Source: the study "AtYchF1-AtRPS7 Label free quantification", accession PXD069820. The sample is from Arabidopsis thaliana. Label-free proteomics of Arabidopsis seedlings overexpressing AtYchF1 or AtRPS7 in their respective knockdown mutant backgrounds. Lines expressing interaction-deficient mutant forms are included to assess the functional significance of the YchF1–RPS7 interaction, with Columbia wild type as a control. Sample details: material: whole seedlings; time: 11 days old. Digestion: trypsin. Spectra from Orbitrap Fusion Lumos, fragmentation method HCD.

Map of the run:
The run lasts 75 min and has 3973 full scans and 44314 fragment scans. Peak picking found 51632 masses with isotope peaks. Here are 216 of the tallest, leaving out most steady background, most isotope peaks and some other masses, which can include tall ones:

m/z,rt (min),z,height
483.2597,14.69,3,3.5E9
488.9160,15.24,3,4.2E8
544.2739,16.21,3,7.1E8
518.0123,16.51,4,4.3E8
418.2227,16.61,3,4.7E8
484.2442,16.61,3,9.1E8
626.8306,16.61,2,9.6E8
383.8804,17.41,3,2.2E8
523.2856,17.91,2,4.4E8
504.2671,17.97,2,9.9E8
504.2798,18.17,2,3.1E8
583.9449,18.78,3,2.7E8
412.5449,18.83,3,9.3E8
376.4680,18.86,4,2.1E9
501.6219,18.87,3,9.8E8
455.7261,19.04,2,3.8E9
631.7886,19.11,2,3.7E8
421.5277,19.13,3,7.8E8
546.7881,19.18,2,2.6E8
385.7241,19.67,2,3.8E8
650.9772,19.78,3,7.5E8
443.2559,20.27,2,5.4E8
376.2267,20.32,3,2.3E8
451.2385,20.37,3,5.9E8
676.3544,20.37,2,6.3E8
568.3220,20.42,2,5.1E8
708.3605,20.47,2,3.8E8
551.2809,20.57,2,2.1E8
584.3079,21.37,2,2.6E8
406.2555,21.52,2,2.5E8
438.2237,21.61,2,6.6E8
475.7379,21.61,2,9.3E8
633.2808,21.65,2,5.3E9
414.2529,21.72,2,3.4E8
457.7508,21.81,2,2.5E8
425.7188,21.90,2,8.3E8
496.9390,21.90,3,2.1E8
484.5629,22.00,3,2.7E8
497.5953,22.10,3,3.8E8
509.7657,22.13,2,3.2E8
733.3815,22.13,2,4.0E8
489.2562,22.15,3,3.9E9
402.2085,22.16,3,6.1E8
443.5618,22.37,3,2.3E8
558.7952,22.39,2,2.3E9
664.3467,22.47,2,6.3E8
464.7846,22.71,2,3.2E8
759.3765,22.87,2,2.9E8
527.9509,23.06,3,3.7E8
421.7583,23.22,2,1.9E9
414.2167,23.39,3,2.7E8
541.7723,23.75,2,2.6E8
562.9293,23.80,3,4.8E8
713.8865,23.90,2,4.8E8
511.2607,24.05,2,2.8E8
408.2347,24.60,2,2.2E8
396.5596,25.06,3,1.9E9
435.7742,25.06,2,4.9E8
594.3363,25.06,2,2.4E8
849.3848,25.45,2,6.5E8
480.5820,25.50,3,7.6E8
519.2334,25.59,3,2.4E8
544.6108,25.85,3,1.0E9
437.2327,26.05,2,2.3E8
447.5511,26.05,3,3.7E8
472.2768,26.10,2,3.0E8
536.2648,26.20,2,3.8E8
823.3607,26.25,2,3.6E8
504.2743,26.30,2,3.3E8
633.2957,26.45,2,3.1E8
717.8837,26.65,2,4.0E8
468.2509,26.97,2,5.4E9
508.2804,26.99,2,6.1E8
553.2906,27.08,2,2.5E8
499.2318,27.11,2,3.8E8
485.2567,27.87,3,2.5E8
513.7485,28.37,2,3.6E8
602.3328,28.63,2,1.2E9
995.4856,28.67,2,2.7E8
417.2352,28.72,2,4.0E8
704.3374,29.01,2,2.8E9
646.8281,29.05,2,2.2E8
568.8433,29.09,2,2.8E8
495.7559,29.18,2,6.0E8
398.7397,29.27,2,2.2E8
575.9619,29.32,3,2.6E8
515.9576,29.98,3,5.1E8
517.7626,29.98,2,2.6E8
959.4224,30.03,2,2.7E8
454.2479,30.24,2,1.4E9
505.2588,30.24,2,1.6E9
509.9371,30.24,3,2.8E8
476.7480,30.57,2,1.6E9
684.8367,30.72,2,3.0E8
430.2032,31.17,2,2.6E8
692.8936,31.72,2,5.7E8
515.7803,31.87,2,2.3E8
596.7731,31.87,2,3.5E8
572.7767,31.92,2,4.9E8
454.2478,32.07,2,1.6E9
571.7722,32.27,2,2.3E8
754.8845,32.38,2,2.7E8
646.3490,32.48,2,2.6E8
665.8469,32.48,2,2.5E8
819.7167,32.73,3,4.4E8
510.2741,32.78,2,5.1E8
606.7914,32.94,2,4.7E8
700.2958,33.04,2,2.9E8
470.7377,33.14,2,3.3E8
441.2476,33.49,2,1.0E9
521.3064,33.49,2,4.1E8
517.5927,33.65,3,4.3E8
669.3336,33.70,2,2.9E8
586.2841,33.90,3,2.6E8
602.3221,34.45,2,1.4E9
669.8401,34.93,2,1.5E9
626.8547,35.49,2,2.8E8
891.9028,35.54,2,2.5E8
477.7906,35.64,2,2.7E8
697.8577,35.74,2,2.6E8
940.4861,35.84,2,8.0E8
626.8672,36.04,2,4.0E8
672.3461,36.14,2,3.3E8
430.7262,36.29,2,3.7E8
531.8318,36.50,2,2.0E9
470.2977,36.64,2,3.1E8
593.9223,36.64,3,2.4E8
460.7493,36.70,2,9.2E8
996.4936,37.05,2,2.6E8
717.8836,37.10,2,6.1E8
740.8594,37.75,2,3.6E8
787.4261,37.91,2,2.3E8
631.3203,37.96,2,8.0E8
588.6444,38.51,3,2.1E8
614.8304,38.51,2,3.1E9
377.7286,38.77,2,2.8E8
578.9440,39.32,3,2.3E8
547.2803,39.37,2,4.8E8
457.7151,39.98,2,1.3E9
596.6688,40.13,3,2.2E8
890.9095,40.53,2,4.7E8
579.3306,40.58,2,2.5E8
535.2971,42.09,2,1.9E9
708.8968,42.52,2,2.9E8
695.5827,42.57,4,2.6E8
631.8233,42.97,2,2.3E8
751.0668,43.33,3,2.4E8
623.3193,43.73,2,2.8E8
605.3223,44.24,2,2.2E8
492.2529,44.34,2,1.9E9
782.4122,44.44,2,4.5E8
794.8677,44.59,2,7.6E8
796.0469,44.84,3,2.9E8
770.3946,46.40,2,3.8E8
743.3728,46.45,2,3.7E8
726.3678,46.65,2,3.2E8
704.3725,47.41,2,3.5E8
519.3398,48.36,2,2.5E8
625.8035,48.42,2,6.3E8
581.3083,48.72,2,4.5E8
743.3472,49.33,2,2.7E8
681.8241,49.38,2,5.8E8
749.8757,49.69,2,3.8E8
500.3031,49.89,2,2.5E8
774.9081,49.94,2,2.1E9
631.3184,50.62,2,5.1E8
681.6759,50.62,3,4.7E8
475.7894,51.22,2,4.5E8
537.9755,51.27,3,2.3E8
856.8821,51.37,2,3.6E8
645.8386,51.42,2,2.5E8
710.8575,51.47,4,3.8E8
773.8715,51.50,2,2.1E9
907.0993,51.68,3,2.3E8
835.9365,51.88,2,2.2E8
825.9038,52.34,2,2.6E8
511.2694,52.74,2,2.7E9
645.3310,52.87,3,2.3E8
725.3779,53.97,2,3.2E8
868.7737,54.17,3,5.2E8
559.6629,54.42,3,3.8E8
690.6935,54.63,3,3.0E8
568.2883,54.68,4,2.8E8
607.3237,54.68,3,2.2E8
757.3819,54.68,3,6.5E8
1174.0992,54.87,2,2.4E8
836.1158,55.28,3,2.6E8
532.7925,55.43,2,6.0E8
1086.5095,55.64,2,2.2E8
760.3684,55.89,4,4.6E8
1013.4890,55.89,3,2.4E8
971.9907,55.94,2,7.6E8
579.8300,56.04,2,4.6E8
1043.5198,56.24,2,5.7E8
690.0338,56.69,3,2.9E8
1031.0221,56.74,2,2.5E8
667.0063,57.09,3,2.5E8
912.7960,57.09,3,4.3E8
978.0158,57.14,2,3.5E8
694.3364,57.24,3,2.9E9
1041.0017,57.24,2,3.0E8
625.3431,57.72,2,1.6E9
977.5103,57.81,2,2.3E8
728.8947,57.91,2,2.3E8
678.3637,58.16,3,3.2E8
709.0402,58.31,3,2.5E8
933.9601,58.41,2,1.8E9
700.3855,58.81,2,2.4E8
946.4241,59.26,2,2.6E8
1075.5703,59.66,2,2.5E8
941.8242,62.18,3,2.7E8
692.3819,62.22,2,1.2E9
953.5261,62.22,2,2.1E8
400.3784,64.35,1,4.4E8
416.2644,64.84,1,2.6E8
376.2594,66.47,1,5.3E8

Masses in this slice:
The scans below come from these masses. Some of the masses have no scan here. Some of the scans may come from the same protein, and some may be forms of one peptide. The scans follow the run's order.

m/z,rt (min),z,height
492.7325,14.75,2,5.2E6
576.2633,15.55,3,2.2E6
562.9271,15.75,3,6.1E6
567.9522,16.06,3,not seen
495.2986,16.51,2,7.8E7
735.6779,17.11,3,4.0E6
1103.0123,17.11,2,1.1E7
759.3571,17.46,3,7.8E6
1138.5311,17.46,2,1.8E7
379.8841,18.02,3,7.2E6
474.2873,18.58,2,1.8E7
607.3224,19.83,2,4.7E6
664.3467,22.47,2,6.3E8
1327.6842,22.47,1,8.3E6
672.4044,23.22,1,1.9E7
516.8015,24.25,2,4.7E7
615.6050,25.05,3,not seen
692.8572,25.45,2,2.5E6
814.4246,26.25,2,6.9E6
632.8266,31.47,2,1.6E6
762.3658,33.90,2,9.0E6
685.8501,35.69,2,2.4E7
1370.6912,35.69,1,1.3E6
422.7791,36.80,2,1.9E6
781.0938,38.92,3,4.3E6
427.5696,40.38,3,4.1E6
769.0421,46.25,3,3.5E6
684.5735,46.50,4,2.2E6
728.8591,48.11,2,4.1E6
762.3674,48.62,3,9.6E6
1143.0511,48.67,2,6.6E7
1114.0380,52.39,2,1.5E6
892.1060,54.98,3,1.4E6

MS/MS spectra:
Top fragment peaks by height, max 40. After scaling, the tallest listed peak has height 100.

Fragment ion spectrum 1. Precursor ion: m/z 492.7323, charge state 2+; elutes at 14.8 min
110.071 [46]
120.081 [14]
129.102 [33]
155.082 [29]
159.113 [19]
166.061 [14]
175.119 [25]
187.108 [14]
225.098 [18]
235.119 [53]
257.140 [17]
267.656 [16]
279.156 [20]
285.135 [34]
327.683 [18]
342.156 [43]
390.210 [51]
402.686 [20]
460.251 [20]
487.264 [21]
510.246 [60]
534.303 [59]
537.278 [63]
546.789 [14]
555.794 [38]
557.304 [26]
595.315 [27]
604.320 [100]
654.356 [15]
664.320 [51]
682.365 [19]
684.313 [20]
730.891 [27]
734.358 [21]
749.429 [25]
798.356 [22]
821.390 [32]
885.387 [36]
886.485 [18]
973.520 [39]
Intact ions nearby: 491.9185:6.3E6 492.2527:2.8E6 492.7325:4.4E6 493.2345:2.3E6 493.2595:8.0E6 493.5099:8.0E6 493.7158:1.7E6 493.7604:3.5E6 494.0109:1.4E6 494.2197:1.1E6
Peaks accounted for: 175.119 y1 +R; 390.210 y4 +GGT; 537.278 y5 +F; 684.313 y6 +M[Oxidation]; 798.356 y7 +N; 885.387 y8 +S; 187.108 b2 +VS; 734.358 y7-64; 821.390 y8-64; 159.113 a2; 120.081 imm F
Sequence: VSNM[Oxidation]FGGTR, confident, 99%
Source protein: LIM domain-containing protein WLIM1 (WLIM1, Q94JX5)
Another precursor seems to contribute: HFGPAPGVPHSHSKPYVR (4+), giving 285.135 b2; 342.156 b3; 510.246 b5; 534.303 y4; 664.320 b7; 749.429 y6; 886.485 y7; 973.520 y8

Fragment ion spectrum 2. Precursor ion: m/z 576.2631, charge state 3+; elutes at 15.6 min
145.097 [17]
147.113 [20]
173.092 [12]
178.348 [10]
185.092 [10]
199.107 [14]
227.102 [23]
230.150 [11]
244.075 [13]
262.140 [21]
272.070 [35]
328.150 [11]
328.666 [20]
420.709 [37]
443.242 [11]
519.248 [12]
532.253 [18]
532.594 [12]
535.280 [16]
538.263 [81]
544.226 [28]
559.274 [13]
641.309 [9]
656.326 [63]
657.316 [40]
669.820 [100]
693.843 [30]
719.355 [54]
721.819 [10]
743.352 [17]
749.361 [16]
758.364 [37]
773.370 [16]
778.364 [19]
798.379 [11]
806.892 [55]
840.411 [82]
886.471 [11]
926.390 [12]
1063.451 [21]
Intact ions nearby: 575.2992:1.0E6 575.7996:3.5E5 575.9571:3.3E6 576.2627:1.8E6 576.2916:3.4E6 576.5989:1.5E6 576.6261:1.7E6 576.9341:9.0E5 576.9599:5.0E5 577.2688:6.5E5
Peaks accounted for: 147.113 y1 +K; 641.309 y10^2; 669.820 y11^2 +G; 719.355 y12^2 +V; 272.070 b2-18
Sequence: EC[Carbamidomethyl]VGNNRVEEYTEK, probable, 90%
Source protein: 4-hydroxy-tetrahydrodipicolinate synthase 1, chloroplastic (DHDPS1, Q9LZX6)
Another precursor seems to contribute: IPETTDTKPSPPAEDK (3+), giving 262.140 y2; 559.274 y5; 656.326 y6; 743.352 y7; 840.411 y8

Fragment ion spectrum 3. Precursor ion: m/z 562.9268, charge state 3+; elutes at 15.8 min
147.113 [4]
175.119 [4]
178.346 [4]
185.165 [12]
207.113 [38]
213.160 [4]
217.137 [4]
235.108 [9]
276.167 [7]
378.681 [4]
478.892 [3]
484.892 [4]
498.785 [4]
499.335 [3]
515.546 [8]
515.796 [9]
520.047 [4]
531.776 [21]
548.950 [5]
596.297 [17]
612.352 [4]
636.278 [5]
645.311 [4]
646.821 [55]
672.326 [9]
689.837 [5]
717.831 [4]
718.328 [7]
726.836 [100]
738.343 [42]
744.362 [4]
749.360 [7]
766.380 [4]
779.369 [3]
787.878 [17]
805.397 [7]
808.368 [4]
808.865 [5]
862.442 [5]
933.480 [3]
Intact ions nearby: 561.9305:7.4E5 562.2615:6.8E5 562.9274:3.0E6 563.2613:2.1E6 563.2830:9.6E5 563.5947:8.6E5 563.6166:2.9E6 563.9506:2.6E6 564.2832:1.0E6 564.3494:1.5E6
Peaks accounted for: 175.119 y1 +R; 805.397 y7; 531.776 y9^2 +TR; 596.297 y10^2 +E; 646.821 y11^2 +T; 726.836 y12^2 +C[Carbamidomethyl]; 484.892 y12^3; 808.368 y13^2 +Y; 235.108 b2 +AY; 717.831 y12-18^2; 718.328 y12-17^2; 207.113 a2; 808.865 y13^2+i
Sequence: AYC[Carbamidomethyl]TETRPFNQGSR, confident, 99%
Source protein: Methylthioribose-1-phosphate isomerase (At2g05830, Q9ZUG4)

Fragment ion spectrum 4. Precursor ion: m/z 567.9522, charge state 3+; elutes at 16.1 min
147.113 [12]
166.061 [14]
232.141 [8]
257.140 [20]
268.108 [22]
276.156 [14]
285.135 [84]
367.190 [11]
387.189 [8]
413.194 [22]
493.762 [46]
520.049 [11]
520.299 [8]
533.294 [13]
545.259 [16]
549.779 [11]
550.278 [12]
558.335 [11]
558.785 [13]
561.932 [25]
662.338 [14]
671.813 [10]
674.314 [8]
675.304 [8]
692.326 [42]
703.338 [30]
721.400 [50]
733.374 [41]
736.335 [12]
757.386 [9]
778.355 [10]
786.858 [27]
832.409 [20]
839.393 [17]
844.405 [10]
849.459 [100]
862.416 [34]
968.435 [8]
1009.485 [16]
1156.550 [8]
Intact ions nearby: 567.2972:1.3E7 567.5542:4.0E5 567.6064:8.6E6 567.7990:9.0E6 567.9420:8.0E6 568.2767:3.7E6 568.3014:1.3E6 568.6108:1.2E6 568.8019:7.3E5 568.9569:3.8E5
Peaks accounted for: 147.113 y1 +K; 703.338 y8; 757.386 b7
Sequence: EKGNLSQLEGGGENAAK, possible, 60%
Source protein: LIM domain-containing protein WLIM1 (WLIM1, Q94JX5), if the peptide is right
Another precursor seems to contribute: KTEGEFFEAEKEEK (3+), giving 276.156 y2; 533.294 y4; 545.259 b5; 662.338 y5; 692.326 b6; 733.374 y6; 839.393 b7; 862.416 y7; 968.435 b8; 1009.485 y8; 1156.550 y9

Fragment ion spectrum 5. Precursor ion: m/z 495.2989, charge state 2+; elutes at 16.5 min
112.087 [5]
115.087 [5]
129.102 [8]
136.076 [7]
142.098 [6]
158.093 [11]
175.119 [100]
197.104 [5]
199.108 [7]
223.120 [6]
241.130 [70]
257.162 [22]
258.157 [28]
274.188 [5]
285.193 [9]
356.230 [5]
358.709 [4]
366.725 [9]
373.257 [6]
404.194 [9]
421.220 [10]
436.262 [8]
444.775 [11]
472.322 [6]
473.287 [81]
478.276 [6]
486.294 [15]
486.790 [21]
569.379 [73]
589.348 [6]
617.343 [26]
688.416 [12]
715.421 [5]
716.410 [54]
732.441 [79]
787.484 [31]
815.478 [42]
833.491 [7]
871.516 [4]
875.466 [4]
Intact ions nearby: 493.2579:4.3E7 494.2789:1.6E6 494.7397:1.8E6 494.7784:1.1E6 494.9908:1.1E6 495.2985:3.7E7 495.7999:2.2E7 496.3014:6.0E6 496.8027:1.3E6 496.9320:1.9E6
Peaks accounted for: 175.119 y1 +R; 274.188 y2 +V; 373.257 y3 +V; 472.322 y4 +V; 569.379 y5 +P; 285.193 y5^2; 732.441 y6 +Y; 366.725 y6^2; 444.775 y7^2 +R; 258.157 b2 +TR; 421.220 b3 +Y; 617.343 b5 +PV; 716.410 b6 +V; 358.709 b6^2; 815.478 b7 +V; 158.093 y1-17; 257.162 y2-17; 356.230 y3-17; 715.421 y6-17; 871.516 y7-17; 436.262 y7-17^2; 241.130 b2-17; 404.194 b3-17; 589.348 a5; 688.416 a6; 787.484 a7; 486.294 p-18^2; 486.790 p-17^2; 112.087 imm R-17; 136.076 imm Y
Sequence: TRYPVVVR, confident, 99%
Source protein: Photosystem I reaction center subunit IV B, chloroplastic (PSAE2, Q9S714) (or a close relative)

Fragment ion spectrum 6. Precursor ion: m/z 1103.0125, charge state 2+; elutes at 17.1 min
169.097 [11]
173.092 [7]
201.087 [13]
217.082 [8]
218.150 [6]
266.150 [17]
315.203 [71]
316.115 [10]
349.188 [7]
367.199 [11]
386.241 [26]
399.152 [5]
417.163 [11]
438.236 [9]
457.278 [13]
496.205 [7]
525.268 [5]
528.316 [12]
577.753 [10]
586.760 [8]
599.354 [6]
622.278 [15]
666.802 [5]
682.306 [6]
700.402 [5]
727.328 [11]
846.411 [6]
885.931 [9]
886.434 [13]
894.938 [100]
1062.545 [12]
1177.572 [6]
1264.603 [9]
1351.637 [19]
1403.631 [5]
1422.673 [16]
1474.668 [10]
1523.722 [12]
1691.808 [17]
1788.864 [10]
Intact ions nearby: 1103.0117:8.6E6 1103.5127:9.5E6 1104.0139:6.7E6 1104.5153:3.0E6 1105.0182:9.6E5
Peaks accounted for: 218.150 y2 +AK; 315.203 y3 +P; 386.241 y4 +A; 457.278 y5 +A; 528.316 y6 +A; 599.354 y7 +A; 700.402 y8 +T; 1062.545 y12; 1177.572 y13 +D; 1264.603 y14 +S; 1351.637 y15 +S; 1422.673 y16 +A; 1523.722 y17 +T; 1691.808 y19 +PA; 846.411 y19^2; 1788.864 y20 +P; 894.938 y20^2; 201.087 b2 +AE; 316.115 b3 +D; 417.163 b4 +T; 682.306 b7 +PPA; 885.931 y20-18^2; 399.152 b4-18; 496.205 b5-18; 173.092 a2; 169.097 int(PA); 217.082 int(DT); 266.150 int(PPA); 367.199 int(TPPA); 438.236 int(PPATA); 525.268 int(PPATAS); 886.434 y20-18^2+i
Sequence: AEDTPPATASSDSSSTTAAAAPAK, confident, 99%
Source protein: Photosystem I reaction center subunit IV B, chloroplastic (PSAE2, Q9S714)

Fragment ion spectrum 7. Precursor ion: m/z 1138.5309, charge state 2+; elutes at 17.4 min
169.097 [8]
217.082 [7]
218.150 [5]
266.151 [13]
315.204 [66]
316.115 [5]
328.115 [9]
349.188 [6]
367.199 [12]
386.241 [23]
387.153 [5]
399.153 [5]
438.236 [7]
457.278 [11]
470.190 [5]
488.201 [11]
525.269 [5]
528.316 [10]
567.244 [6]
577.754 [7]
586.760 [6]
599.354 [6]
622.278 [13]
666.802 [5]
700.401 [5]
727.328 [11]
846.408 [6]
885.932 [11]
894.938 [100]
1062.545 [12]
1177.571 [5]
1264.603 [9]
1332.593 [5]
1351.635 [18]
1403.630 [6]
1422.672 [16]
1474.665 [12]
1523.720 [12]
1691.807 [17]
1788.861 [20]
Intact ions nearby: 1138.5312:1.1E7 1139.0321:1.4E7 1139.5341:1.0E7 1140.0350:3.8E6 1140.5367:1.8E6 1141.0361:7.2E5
Relative to scan 6, this peptide measures about 71.04 Da heavier. Recurring here: scan 6's y14, y15, y16, y17, y19, y19^2, y20 and y20^2. Shifted by that mass: that scan's b3 to 387.153 (b4 here), b4 to 488.201 (b5 here).
Peaks accounted for: 218.150 y2 +AK; 315.204 y3 +P; 386.241 y4 +A; 457.278 y5 +A; 528.316 y6 +A; 599.354 y7 +A; 700.401 y8 +T; 1062.545 y12; 1177.571 y13 +D; 1264.603 y14 +S; 1351.635 y15 +S; 1422.672 y16 +A; 1523.720 y17 +T; 1691.807 y19 +PA; 846.408 y19^2; 1788.861 y20 +P; 894.938 y20^2; 387.153 b4; 488.201 b5 +T; 885.932 y20-18^2; 470.190 b5-18; 567.244 b6-18; 169.097 int(PA); 217.082 int(DT); 266.151 int(PPA); 316.115 int(AED); 367.199 int(TPPA); 438.236 int(PPATA); 525.269 int(PPATAS)
Sequence: AAEDTPPATASSDSSSTTAAAAPAK, confident, 99%
Source protein: Photosystem I reaction center subunit IV B, chloroplastic (PSAE2, Q9S714)

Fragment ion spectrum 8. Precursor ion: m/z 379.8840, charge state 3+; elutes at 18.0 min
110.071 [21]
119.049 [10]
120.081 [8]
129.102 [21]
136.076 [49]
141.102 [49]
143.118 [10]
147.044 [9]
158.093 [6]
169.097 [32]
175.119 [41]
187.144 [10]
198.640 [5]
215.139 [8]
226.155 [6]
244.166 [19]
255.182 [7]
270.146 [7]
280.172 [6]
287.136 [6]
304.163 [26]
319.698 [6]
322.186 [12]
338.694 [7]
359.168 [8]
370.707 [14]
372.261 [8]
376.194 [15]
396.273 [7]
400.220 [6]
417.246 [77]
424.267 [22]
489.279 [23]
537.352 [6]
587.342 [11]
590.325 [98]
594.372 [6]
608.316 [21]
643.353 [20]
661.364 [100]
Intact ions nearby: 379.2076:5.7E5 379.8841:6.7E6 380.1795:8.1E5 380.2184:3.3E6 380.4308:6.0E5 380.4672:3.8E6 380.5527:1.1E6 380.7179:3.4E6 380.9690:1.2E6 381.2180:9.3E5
Peaks accounted for: 175.119 y1 +R; 304.163 y2 +E; 417.246 y3 +L; 322.186 b3 +ALH; 608.316 b6 +TQG; 158.093 y1-17; 287.136 y2-17; 400.220 y3-17; 110.071 imm H
Sequence: ALHTQGILER, confident, 99%
Source protein: Methylthioribose-1-phosphate isomerase (At2g05830, Q9ZUG4)

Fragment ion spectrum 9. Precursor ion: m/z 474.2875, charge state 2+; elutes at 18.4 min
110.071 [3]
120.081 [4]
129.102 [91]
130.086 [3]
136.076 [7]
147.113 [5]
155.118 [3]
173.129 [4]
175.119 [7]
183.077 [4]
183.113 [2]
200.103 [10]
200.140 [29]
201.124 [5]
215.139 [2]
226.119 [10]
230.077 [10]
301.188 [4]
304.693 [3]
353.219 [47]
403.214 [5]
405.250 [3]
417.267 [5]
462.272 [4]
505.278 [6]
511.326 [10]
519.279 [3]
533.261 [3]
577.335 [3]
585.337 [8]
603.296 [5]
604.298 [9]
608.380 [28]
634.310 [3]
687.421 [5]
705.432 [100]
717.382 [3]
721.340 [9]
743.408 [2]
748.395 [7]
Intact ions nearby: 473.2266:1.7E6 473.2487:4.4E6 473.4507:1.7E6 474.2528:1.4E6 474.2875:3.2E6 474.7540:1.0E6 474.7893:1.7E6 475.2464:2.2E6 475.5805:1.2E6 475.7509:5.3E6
Peaks accounted for: 147.113 y1 +K; 301.188 y3 +GP; 511.326 y5 +PI; 608.380 y6 +P; 304.693 y6^2; 705.432 y7 +P; 353.219 y7^2; 417.267 y8^2 +K; 129.102 y1-18; 130.086 y1-17; 226.119 b2-17; 405.250 int(PPPI); 462.272 int(PPPIG)
Sequence: [Carbamyl]-AKPPPIGPK, likely, 80% / AK[Carbamyl]PPPIGPK, unlikely, 5%
The site of the modification is ambiguous.
Source protein: Photosystem I reaction center subunit IV B, chloroplastic (PSAE2, Q9S714)

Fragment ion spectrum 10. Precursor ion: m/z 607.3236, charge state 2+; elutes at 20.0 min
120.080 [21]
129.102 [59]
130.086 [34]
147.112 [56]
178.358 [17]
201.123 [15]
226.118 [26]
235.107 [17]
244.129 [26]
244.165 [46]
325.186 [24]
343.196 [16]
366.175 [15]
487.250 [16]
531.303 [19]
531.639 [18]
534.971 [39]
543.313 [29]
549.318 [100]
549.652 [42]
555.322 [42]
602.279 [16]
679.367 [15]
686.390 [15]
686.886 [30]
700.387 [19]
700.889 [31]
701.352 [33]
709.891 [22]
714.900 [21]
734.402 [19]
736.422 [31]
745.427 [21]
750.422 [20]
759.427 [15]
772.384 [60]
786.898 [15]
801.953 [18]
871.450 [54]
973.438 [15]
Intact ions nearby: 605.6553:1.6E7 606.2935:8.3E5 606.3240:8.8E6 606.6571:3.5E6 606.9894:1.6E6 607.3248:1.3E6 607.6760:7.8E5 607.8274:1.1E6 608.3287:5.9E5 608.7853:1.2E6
Peaks accounted for: 147.112 y1 +K; 244.165 y2 +P; 487.250 y4 +QD; 602.279 y5 +D; 701.352 y6 +V; 772.384 y7 +A; 871.450 y8 +V; 244.129 b3 +VGS; 343.196 b4 +V; 130.086 y1-17; 226.118 b3-18; 325.186 b4-18; 129.102 a2
Sequence: VGSVVAVDQDPK, confident, 99%
Source protein: Photosystem I reaction center subunit IV B, chloroplastic (PSAE2, Q9S714) (or a close relative)

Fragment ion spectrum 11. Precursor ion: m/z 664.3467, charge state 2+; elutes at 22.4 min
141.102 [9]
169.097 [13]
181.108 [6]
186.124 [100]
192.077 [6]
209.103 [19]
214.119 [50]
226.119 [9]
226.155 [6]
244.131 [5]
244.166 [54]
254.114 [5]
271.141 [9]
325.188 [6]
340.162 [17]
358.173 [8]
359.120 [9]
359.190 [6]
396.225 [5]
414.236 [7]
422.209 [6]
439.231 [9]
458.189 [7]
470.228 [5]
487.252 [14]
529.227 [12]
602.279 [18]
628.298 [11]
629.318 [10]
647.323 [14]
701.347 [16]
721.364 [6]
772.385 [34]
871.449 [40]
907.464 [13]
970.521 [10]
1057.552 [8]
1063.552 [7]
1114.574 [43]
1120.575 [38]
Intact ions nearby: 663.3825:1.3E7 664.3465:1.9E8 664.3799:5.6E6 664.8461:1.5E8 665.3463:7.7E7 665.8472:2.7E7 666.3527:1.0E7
Against scan 10, the neutral mass is about 114.05 Da heavier. Recurring here: scan 10's y2, y4, y5, y6, y7 and y8. Moved by the same mass: that scan's b3 to 358.173 (b4 here).
Peaks accounted for: 244.166 y2 +PK; 359.190 y3 +D; 487.252 y4 +Q; 602.279 y5 +D; 701.347 y6 +V; 772.385 y7 +A; 871.449 y8 +V; 970.521 y9 +V; 1057.552 y10 +S; 1114.574 y11 +G; 214.119 b2 +NV; 271.141 b3 +G; 358.173 b4 +S; 226.155 y2-18; 470.228 y4-17; 254.114 b3-17; 340.162 b4-18; 439.231 b5-18; 186.124 a2; 226.119 int(VGS-18); 244.131 int(VGS); 359.120 int(DQD); 458.189 int(VDQD)
Sequence: NVGSVVAVDQDPK, confident, 99%
Source protein: Photosystem I reaction center subunit IV B, chloroplastic (PSAE2, Q9S714) (or a close relative)
Another precursor seems to contribute: AHGGVSVFGGVGER (2+), giving 209.103 b2; 721.364 y7; 907.464 y9; 1063.552 y11; 1120.575 y12

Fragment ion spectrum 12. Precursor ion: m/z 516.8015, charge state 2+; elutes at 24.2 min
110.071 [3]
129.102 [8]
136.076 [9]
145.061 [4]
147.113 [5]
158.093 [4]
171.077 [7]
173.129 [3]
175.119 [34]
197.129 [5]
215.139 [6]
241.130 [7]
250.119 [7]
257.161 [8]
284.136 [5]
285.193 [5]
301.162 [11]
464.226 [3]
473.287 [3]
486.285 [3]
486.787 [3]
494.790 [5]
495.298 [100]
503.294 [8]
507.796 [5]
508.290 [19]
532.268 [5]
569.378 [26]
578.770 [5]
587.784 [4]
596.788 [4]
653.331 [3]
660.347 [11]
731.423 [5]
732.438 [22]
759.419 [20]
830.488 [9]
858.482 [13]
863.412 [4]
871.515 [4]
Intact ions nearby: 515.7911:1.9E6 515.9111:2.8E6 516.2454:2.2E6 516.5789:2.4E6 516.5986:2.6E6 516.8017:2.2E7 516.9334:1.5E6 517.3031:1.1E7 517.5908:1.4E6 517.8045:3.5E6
Compared with scan 5, this peptide measures about 43.01 Da heavier. Shared peaks include scan 5's y1, y5, y5^2 and y6. Moved by the same mass: scan 5's b2 to 301.162, b3 to 464.226, b5 to 660.347, b6 to 759.419, b7 to 858.482.
Peaks accounted for: 175.119 y1 +R; 569.378 y5; 285.193 y5^2; 732.438 y6 +Y; 145.061 b1 +[Carbamyl]-T; 301.162 b2 +R; 464.226 b3 +Y; 660.347 b5 +PV; 759.419 b6 +V; 858.482 b7 +V; 158.093 y1-17; 257.161 y2-17; 871.515 y7-17; 284.136 b2-17; 731.423 a6; 830.488 a7; 507.796 p-18^2; 508.290 p-17^2; 197.129 int(PV); 136.076 imm Y
Sequence: [Carbamyl]-TRYPVVVR, probable, 85%
Source protein: Photosystem I reaction center subunit IV B, chloroplastic (PSAE2, Q9S714) (or a close relative)

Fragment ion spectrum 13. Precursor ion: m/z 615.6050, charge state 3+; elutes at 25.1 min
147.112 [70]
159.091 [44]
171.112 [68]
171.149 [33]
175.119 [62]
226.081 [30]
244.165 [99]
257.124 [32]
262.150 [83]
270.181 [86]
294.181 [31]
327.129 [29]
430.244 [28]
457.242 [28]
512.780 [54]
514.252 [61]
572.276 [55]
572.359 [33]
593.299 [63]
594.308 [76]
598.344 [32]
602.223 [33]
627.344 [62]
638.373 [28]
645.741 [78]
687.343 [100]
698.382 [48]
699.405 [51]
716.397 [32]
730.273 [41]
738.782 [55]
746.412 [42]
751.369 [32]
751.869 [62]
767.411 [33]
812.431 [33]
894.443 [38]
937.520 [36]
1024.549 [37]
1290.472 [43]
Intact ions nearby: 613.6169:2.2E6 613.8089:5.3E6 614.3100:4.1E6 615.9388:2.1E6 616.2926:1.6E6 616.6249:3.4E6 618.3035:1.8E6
Peaks accounted for: 175.119 y1 +R; 262.150 y2 +S; 602.223 y10^2; 1290.472 y11 +S; 645.741 y11^2; 738.782 y12^2 +W; 171.112 b2 +GI; 270.181 b3 +V; 730.273 y12-17^2; 159.091 imm W
Sequence: GIVVWSGNDDQC[Carbamidomethyl]HDSR, probable, 90%
Source protein: 4-hydroxy-tetrahydrodipicolinate synthase 1, chloroplastic (DHDPS1, Q9LZX6)
Another precursor seems to contribute: ENTEGEYSGLEHQVVR (3+), giving 638.373 y5; 767.411 y6; 937.520 y8; 1024.549 y9

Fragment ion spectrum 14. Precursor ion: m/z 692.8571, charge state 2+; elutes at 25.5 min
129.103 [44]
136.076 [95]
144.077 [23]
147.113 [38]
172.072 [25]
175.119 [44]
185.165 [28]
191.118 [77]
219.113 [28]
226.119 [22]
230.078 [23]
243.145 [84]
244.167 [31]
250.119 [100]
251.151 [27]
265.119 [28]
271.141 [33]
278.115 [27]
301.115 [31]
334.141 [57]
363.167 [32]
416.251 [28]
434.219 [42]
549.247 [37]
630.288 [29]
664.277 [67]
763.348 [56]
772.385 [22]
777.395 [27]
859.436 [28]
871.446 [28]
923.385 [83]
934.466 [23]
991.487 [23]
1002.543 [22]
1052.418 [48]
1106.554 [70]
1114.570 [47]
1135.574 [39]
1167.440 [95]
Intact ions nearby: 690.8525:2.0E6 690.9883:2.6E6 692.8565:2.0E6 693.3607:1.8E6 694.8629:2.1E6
Compared with scan 11, the neutral mass is about 57.02 Da heavier. Recurring here: scan 11's y2, y7, y8 and y11. Shifted by that mass: scan 11's b2 to 271.141.
Peaks accounted for: 147.113 y1 +K; 244.167 y2 +P; 772.385 y7; 871.446 y8 +V; 1114.570 y11 +GSV; 172.072 b1 +[Carbamidomethyl]-N; 271.141 b2 +V; 129.103 y1-18; 144.077 a1; 243.145 a2
Sequence: [Carbamidomethyl]-NVGSVVAVDQDPK, probable, 85%
Source protein: Photosystem I reaction center subunit IV B, chloroplastic (PSAE2, Q9S714) (or a close relative)

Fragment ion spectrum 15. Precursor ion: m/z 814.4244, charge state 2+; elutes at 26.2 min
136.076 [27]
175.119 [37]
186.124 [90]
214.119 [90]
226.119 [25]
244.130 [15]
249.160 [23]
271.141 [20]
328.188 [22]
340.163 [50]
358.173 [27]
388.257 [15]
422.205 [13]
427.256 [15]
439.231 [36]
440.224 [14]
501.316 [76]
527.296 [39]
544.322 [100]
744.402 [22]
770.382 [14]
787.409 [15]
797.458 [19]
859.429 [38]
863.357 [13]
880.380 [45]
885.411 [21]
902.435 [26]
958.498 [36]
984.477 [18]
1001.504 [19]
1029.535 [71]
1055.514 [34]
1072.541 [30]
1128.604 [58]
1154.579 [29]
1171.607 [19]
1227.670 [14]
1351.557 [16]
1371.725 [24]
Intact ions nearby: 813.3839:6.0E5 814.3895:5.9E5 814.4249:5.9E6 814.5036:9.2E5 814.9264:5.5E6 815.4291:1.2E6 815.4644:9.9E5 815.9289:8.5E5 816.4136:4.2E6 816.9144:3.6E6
Relative to scan 11, this peptide measures about 300.16 Da heavier. The peaks in common include scan 11's b2, b3 and b4. Shifted by that mass: that scan's y2 to 544.322 (y4 here), y4 to 787.409 (y6 here), y5 to 902.435 (y7 here), y6 to 1001.504 (y8 here), y7 to 1072.541 (y9 here).
Peaks accounted for: 175.119 y1 +R; 544.322 y4 +PK[Carbamyl]T; 787.409 y6 +QD; 902.435 y7 +D; 1001.504 y8 +V; 1072.541 y9 +A; 1171.607 y10 +V; 214.119 b2 +NV; 271.141 b3 +G; 358.173 b4 +S; 527.296 y4-17; 770.382 y6-17; 885.411 y7-17; 984.477 y8-17; 1055.514 y9-17; 1154.579 y10-17; 340.163 b4-18; 439.231 b5-18; 186.124 a2; 226.119 int(VGS-18); 244.130 int(VGS)
Sequence: NVGSVVAVDQDPK[Carbamyl]TR, likely, 80%
Source protein: Photosystem I reaction center subunit IV B, chloroplastic (PSAE2, Q9S714) (or a close relative), if the peptide is right

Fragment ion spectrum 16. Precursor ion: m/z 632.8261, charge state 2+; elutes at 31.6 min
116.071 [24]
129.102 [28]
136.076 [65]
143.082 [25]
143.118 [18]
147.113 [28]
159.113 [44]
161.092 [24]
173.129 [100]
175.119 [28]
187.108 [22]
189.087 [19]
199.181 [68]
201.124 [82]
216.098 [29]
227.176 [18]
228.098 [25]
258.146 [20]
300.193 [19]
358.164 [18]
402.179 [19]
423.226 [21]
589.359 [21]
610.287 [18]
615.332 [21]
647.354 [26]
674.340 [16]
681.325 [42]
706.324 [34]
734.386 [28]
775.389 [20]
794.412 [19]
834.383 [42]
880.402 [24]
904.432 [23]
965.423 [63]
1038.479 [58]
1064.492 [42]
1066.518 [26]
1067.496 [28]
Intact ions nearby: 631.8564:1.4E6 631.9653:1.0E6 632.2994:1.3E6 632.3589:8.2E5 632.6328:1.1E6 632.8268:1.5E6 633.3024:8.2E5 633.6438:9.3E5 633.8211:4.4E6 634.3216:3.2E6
Peaks accounted for: 147.113 y1 +K; 610.287 y6; 681.325 y7 +A; 794.412 y8 +I; 1038.479 y10 +DE; 227.176 b2 +II; 129.102 y1-18; 187.108 y2-17; 258.146 y3-17; 199.181 a2; 358.164 int(IDE); 136.076 imm Y
Sequence: IIDEIAGDYAGK, probable, 90%
Source protein: Thioredoxin M3, chloroplastic (GAT1, Q9SEU7)
Another precursor seems to contribute: SIVMQC[Carbamidomethyl]LEER (2+), giving 175.119 y1; 201.124 b2; 300.193 b3; 706.324 y5; 834.383 y6; 965.423 y7; 1064.492 y8

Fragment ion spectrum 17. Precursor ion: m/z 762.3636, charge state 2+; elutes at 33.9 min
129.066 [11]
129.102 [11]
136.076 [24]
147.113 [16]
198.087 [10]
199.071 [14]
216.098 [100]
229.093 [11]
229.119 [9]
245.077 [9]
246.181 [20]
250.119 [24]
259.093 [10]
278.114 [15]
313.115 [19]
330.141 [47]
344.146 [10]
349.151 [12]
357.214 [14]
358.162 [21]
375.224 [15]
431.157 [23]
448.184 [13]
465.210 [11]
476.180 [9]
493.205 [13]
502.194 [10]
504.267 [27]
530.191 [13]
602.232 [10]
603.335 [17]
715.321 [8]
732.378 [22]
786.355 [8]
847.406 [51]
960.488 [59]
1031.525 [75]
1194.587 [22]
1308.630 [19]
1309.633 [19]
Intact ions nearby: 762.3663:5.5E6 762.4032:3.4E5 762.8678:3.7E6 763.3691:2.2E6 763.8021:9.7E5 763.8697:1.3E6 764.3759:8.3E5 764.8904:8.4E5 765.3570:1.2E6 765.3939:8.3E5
Peaks accounted for: 147.113 y1 +K; 246.181 y2 +V; 375.224 y3 +E; 504.267 y4 +E; 603.335 y5 +V; 732.378 y6 +E; 847.406 y7 +D; 960.488 y8 +L; 1031.525 y9 +A; 1194.587 y10 +Y; 1308.630 y11 +N; 216.098 b2 +TN; 330.141 b3 +N; 493.205 b4 +Y; 129.102 y1-18; 357.214 y3-18; 198.087 b2-18; 199.071 b2-17; 313.115 b3-17; 476.180 b4-17; 465.210 a4; 229.093 int(NN); 229.119 int(LD); 245.077 int(DE); 250.119 int(NY-28); 259.093 int(EE); 278.114 int(NY); 344.146 int(DEV); 349.151 int(NYA); 358.162 int(LDE); 136.076 imm Y; 1309.633 y11+i
Sequence: TNNYALDEVEEVK, confident, 99%
Source protein: Photosystem I reaction center subunit IV B, chloroplastic (PSAE2, Q9S714)

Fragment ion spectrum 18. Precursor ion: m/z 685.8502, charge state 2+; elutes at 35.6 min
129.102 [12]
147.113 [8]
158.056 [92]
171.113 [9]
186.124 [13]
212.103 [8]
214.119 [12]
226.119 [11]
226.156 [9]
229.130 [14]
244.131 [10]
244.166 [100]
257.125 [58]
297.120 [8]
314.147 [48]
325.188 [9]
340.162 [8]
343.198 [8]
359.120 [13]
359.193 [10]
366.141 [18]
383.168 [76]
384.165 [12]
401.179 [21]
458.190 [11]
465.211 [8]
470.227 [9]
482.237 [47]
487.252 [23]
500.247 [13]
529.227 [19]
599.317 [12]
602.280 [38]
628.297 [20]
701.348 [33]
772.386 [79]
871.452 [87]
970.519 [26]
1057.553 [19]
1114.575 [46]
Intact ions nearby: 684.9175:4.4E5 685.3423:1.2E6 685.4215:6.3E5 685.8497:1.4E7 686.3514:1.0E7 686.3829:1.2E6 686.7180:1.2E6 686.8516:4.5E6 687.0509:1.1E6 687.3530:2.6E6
Compared with scan 14, the neutral mass is about 14.01 Da lighter. Shared peaks include that scan's y1, y2, y7, y8 and y11. Moved by the same mass: scan 14's b1 to 158.056, b2 to 257.125.
Peaks accounted for: 147.113 y1 +K; 244.166 y2 +P; 359.193 y3 +D; 487.252 y4 +Q; 602.280 y5 +D; 701.348 y6 +V; 772.386 y7 +A; 871.452 y8 +V; 970.519 y9 +V; 1057.553 y10 +S; 1114.575 y11 +G; 158.056 b1 +[Carbamyl]-N; 257.125 b2 +V; 314.147 b3 +G; 401.179 b4 +S; 500.247 b5 +V; 599.317 b6 +V; 129.102 y1-18; 226.156 y2-18; 470.227 y4-17; 297.120 b3-17; 383.168 b4-18; 482.237 b5-18; 229.130 a2; 171.113 int(VA); 226.119 int(VGS-18); 244.131 int(VGS); 343.198 int(VGSV); 359.120 int(DQD); 458.190 int(VDQD)
Sequence: [Carbamyl]-NVGSVVAVDQDPK, probable, 90%
Source protein: Photosystem I reaction center subunit IV B, chloroplastic (PSAE2, Q9S714) (or a close relative)

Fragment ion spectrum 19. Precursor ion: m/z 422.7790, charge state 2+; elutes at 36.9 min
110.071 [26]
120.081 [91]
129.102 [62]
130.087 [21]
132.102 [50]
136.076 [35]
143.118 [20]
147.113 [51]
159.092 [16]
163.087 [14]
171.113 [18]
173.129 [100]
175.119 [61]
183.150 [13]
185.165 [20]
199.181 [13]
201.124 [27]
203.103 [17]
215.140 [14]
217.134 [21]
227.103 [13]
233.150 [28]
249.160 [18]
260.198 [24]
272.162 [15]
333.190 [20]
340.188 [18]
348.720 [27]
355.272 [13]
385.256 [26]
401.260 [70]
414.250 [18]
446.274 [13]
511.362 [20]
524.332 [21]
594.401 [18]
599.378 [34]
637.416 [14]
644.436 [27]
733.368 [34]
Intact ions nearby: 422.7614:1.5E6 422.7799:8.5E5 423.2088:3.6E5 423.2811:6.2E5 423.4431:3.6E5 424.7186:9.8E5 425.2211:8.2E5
Peaks accounted for: 147.113 y1 +K; 260.198 y2 +L; 644.436 y6; 201.124 b2 +SL; 129.102 y1-18; 130.087 y1-17; 355.272 y3-18; 173.129 a2; 272.162 int(GLT)
Sequence: SLGLTILK, probable, 90%
Source protein: Transcription factor LHW (LHW, Q9XIN0)

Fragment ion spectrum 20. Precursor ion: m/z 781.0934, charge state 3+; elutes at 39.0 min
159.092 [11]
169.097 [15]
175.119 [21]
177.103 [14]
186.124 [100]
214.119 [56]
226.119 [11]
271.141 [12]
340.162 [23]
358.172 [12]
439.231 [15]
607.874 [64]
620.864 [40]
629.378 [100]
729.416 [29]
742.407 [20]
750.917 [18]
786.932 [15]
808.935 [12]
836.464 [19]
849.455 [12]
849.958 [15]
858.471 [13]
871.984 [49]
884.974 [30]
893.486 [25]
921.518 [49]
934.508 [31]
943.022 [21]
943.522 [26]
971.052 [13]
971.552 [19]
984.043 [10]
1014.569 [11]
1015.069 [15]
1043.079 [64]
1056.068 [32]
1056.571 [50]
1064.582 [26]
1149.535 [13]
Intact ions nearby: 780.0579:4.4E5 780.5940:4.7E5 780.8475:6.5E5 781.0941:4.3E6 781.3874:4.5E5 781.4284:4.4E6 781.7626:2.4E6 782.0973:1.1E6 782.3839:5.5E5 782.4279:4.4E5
Peaks accounted for: -
Sequence: no reliable match

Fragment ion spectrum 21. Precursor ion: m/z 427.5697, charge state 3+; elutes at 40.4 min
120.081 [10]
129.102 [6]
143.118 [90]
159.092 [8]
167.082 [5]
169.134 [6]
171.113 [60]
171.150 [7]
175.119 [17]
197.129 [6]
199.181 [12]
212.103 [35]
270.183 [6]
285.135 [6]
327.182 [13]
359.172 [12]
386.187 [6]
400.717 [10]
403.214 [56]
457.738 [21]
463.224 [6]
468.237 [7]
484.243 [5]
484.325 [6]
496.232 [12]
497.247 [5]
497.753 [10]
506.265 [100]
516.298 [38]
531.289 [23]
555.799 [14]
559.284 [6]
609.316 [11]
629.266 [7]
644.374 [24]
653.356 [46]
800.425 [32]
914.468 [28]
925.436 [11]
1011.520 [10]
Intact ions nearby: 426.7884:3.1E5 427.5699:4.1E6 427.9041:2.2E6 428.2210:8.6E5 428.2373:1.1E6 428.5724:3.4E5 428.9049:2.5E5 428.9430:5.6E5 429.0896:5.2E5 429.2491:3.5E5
Peaks accounted for: 175.119 y1 +R; 403.214 y3 +PM; 516.298 y4 +L; 653.356 y5 +H; 327.182 y5^2; 800.425 y6 +F; 400.717 y6^2; 914.468 y7 +N; 457.738 y7^2; 1011.520 y8 +P; 506.265 y8^2; 555.799 y9^2 +V; 171.113 b2 +AV; 270.183 b3 +V; 386.187 y3-17; 497.753 y8-17^2; 143.118 a2; 169.134 int(VP-28); 197.129 int(VP); 212.103 int(PN); 285.135 int(FH); 359.172 int(PNF); 496.232 int(PNFH); 609.316 int(PNFHL); 120.081 imm F
Sequence: AVVPNFHLPMR, confident, 99%
Source protein: 4-hydroxy-tetrahydrodipicolinate synthase 1, chloroplastic (DHDPS1, Q9LZX6) (or a close relative)

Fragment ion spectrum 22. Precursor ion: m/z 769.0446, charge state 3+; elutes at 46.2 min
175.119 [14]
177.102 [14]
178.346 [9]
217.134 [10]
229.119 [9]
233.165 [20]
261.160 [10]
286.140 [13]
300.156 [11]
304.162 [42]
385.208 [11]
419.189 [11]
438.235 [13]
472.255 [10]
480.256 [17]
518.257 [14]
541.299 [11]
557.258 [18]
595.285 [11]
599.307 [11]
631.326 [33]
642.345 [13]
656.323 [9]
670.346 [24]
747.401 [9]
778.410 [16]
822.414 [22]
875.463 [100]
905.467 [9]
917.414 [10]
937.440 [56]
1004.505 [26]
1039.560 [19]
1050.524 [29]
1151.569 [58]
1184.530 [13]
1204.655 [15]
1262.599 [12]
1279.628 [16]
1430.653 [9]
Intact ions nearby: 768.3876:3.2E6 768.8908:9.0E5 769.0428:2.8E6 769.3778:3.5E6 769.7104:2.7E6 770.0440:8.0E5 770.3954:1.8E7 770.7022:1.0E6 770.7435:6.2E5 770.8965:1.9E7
Peaks accounted for: 175.119 y1 +R; 304.162 y2 +E; 419.189 y3 +D; 518.257 y4 +V; 778.410 y6 +FL; 875.463 y7 +P; 438.235 y7^2; 1004.505 y8 +E; 917.414 b10; 1430.653 b15; 1184.530 b13-18; 177.102 a2; 286.140 int(PST); 385.208 int(PSTV)
Sequence: GFSISSHGSGPSTVEPFLVDER, probable, 90%
Source protein: DUF2996 family protein (AXX17_At2g03080, A0A178VV90)

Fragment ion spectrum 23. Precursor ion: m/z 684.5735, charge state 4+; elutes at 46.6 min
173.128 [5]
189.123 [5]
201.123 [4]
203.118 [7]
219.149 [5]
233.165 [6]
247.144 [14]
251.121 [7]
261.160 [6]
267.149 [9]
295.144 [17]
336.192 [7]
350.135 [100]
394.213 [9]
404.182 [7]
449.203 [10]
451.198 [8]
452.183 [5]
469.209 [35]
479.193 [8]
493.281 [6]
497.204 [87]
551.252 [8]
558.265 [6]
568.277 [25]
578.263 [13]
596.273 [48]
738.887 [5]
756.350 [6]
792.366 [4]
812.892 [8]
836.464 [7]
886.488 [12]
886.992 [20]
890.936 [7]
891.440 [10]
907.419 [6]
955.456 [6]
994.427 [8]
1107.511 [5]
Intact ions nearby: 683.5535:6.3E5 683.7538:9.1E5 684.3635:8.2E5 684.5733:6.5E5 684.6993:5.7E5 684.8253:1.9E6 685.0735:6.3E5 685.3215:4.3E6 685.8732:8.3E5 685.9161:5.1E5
Peaks accounted for: 756.350 y11^2; 812.892 y12^2 +L; 890.936 y14^2 +GV; 955.456 y15^2 +E; 201.123 b2 +LS; 994.427 b9-18; 173.128 a2; 891.440 y14^2+i
Sequence: LSNYNSFEGVLYC[Carbamidomethyl]RPHFDQNFK, possible, 60%
Source protein: LIM domain-containing protein WLIM1 (WLIM1, Q94JX5), if the peptide is right

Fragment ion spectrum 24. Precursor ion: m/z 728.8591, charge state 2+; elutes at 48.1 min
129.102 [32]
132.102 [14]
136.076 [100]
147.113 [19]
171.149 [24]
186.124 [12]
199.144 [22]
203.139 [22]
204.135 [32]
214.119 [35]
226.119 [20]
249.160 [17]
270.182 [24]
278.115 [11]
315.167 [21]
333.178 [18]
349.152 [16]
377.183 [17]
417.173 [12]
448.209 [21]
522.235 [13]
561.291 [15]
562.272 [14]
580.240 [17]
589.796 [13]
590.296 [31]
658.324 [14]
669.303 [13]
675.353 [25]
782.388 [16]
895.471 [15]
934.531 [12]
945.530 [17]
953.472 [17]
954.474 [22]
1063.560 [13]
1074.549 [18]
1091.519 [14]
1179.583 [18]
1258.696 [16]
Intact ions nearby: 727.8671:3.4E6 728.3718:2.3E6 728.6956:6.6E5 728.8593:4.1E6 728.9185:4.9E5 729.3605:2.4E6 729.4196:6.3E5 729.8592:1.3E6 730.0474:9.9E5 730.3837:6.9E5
Peaks accounted for: 132.102 y1 +L; 203.139 y2 +A; 214.119 b2 +VN; 377.183 b3 +Y; 675.353 b6 +ANI; 1091.519 b10; 658.324 b6-17; 186.124 a2; 315.167 int(NIS); 349.152 int(NYA); 417.173 int(STNN); 136.076 imm Y
Sequence: VNYANISTNNYAL, confident, 99%
Source protein: Photosystem I reaction center subunit IV B, chloroplastic (PSAE2, Q9S714) (or a close relative)

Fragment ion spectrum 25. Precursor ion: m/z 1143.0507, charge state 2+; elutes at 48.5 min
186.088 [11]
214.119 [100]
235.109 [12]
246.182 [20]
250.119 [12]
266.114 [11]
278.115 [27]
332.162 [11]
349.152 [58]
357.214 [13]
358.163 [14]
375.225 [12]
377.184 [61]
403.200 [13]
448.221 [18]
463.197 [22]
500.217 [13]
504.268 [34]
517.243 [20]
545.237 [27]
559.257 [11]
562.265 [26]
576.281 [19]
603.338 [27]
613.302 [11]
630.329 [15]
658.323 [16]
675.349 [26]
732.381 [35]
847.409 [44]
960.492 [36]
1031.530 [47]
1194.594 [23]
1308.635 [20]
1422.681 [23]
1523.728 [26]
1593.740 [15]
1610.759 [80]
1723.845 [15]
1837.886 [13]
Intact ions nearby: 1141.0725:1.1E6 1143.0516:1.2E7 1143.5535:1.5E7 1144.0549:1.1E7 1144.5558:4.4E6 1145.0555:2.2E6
Compared with scan 17, the neutral mass is about 761.37 Da heavier. The peaks in common include that scan's y4, y5, y6, y7, y8, y9, y10 and y11.
Peaks accounted for: 246.182 y2 +VK; 375.225 y3 +E; 504.268 y4 +E; 603.338 y5 +V; 732.381 y6 +E; 847.409 y7 +D; 960.492 y8 +L; 1031.530 y9 +A; 1194.594 y10 +Y; 1308.635 y11 +N; 1422.681 y12 +N; 1523.728 y13 +T; 1610.759 y14 +S; 1723.845 y15 +I; 1837.886 y16 +N; 214.119 b2 +VN; 377.184 b3 +Y; 448.221 b4 +A; 562.265 b5 +N; 675.349 b6 +I; 357.214 y3-18; 1593.740 y14-17; 545.237 b5-17; 658.323 b6-17; 186.088 int(AN); 235.109 int(YA); 250.119 int(NY-28); 278.115 int(NY); 349.152 int(NYA); 358.163 int(LDE); 463.197 int(NYAN)
Sequence: VNYANISTNNYALDEVEEVK, confident, 99%
Source protein: Photosystem I reaction center subunit IV B, chloroplastic (PSAE2, Q9S714)

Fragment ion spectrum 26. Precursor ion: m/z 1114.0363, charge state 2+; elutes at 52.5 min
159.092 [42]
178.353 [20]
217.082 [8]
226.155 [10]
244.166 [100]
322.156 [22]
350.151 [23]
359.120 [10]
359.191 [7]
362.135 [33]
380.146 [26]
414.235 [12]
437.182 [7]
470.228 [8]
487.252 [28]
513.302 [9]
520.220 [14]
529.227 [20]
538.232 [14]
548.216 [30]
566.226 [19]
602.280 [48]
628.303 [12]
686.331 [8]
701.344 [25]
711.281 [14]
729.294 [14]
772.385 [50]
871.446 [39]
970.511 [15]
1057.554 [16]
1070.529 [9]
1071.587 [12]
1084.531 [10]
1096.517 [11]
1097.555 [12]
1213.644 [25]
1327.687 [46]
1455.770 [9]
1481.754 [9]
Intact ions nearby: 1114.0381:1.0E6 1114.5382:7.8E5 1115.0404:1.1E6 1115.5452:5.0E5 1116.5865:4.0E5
Relative to scan 18, this peptide measures about 856.37 Da heavier. Recurring here: that scan's y2, y3, y4, y5, y6, y7, y8 and y10.
Peaks accounted for: 244.166 y2 +PK; 359.191 y3 +D; 487.252 y4 +Q; 602.280 y5 +D; 701.344 y6 +V; 772.385 y7 +A; 871.446 y8 +V; 1057.554 y10 +SV; 1213.644 y12 +VG; 1327.687 y13 +N; 217.082 b2 +ES; 380.146 b3 +Y; 566.226 b4 +W; 729.294 b5 +Y; 226.155 y2-18; 470.228 y4-17; 1097.555 y11-17; 1481.754 y14-17; 362.135 b3-18; 548.216 b4-18; 711.281 b5-18; 538.232 a4; 322.156 int(YW-28); 350.151 int(YW); 359.120 int(DQD); 437.182 int(SYW); 159.092 imm W
Sequence: ESYWYK[Carbamyl]NVGSVVAVDQDPK, probable, 90%
Source protein: Photosystem I reaction center subunit IV B, chloroplastic (PSAE2, Q9S714)

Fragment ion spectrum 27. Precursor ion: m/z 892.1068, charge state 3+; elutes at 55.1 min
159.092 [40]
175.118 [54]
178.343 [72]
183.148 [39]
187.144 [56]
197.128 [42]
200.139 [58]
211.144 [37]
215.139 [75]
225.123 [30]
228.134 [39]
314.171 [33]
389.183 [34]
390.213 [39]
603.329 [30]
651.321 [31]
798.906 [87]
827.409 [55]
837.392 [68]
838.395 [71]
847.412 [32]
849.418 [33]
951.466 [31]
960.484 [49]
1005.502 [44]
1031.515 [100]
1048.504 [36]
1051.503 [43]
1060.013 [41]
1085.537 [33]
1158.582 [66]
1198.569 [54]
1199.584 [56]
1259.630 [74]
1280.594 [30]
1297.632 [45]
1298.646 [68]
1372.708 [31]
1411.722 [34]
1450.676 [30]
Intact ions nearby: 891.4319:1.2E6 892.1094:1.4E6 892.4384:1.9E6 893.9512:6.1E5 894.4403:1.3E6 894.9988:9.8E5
Peaks accounted for: 847.412 y7; 960.484 y8 +L; 1031.515 y9 +A; 390.213 b3 +FAK[Carbamyl]; 603.329 b5 +VN; 951.466 b8 +YAN
Sequence: FAK[Carbamyl]VNYANISTNNYALDEVEEVK, unlikely, 35%
Source protein: Photosystem I reaction center subunit IV B, chloroplastic (PSAE2, Q9S714), if the peptide is right

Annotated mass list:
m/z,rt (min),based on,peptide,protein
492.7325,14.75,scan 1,VSNM[Oxidation]FGGTR,WLIM1
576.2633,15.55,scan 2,EC[Carbamidomethyl]VGNNRVEEYTEK,DHDPS1
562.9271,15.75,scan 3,AYC[Carbamidomethyl]TETRPFNQGSR,At2g05830
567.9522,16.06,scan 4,EKGNLSQLEGGGENAAK (uncertain),"WLIM1, if the peptide is right"
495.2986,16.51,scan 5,TRYPVVVR,PSAE2 (or a close relative)
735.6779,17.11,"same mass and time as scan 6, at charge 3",AEDTPPATASSDSSSTTAAAAPAK,PSAE2
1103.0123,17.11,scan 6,AEDTPPATASSDSSSTTAAAAPAK,PSAE2
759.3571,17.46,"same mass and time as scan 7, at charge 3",AAEDTPPATASSDSSSTTAAAAPAK,PSAE2
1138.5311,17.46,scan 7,AAEDTPPATASSDSSSTTAAAAPAK,PSAE2
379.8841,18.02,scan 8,ALHTQGILER,At2g05830
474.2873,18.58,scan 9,[Carbamyl]-AKPPPIGPK (site uncertain),PSAE2
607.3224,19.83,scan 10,VGSVVAVDQDPK,PSAE2 (or a close relative)
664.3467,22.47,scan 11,NVGSVVAVDQDPK,PSAE2 (or a close relative)
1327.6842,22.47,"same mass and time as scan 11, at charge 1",NVGSVVAVDQDPK,PSAE2 (or a close relative)
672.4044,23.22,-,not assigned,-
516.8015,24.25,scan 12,[Carbamyl]-TRYPVVVR,PSAE2 (or a close relative)
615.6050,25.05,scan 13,GIVVWSGNDDQC[Carbamidomethyl]HDSR,DHDPS1
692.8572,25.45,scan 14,[Carbamidomethyl]-NVGSVVAVDQDPK,PSAE2 (or a close relative)
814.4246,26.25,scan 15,NVGSVVAVDQDPK[Carbamyl]TR (uncertain),"PSAE2 (or a close relative), if the peptide is right"
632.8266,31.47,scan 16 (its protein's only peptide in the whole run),IIDEIAGDYAGK,GAT1 (rests on one peptide)
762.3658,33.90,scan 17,TNNYALDEVEEVK,PSAE2
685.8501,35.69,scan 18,[Carbamyl]-NVGSVVAVDQDPK,PSAE2 (or a close relative)
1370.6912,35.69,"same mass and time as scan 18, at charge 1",[Carbamyl]-NVGSVVAVDQDPK,PSAE2 (or a close relative)
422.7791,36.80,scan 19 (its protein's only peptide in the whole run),SLGLTILK,LHW (rests on one peptide)
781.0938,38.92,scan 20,not assigned,-
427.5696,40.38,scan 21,AVVPNFHLPMR,DHDPS1 (or a close relative)
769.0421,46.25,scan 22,GFSISSHGSGPSTVEPFLVDER,DUF2996 family protein (A0A178VV90)
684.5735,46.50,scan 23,LSNYNSFEGVLYC[Carbamidomethyl]RPHFDQNFK (uncertain),"WLIM1, if the peptide is right"
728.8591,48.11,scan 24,VNYANISTNNYAL,PSAE2 (or a close relative)
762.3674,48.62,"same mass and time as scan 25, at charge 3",VNYANISTNNYALDEVEEVK,PSAE2
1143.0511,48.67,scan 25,VNYANISTNNYALDEVEEVK,PSAE2
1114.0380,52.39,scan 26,ESYWYK[Carbamyl]NVGSVVAVDQDPK,PSAE2
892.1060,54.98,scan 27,FAK[Carbamyl]VNYANISTNNYALDEVEEVK (only a guess),"PSAE2, if the peptide is right"

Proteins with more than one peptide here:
- Scans 2, 13 and 21: 3 peptides of 4-hydroxy-tetrahydrodipicolinate synthase 1, chloroplastic (DHDPS1, Q9LZX6). These scans cover residues 40-50 and 223-252 of its 365 residues. 1 of the peptides could also come from a close relative.
- Scans 3 and 8: 2 peptides of Methylthioribose-1-phosphate isomerase (At2g05830, Q9ZUG4). These scans cover residues 192-215 of its 374 residues.
- Scans 5, 6, 7, 9, 10, 11, 12, 14, 17, 18, 24, 25 and 26: 10 peptides of Photosystem I reaction center subunit IV B, chloroplastic (PSAE2, Q9S714). These scans cover residues 47-71, 77-85, 96-122 and 126-145 of its 145 residues. 4 of the peptides could also come from a close relative. Scans 15 and 27 may belong here too.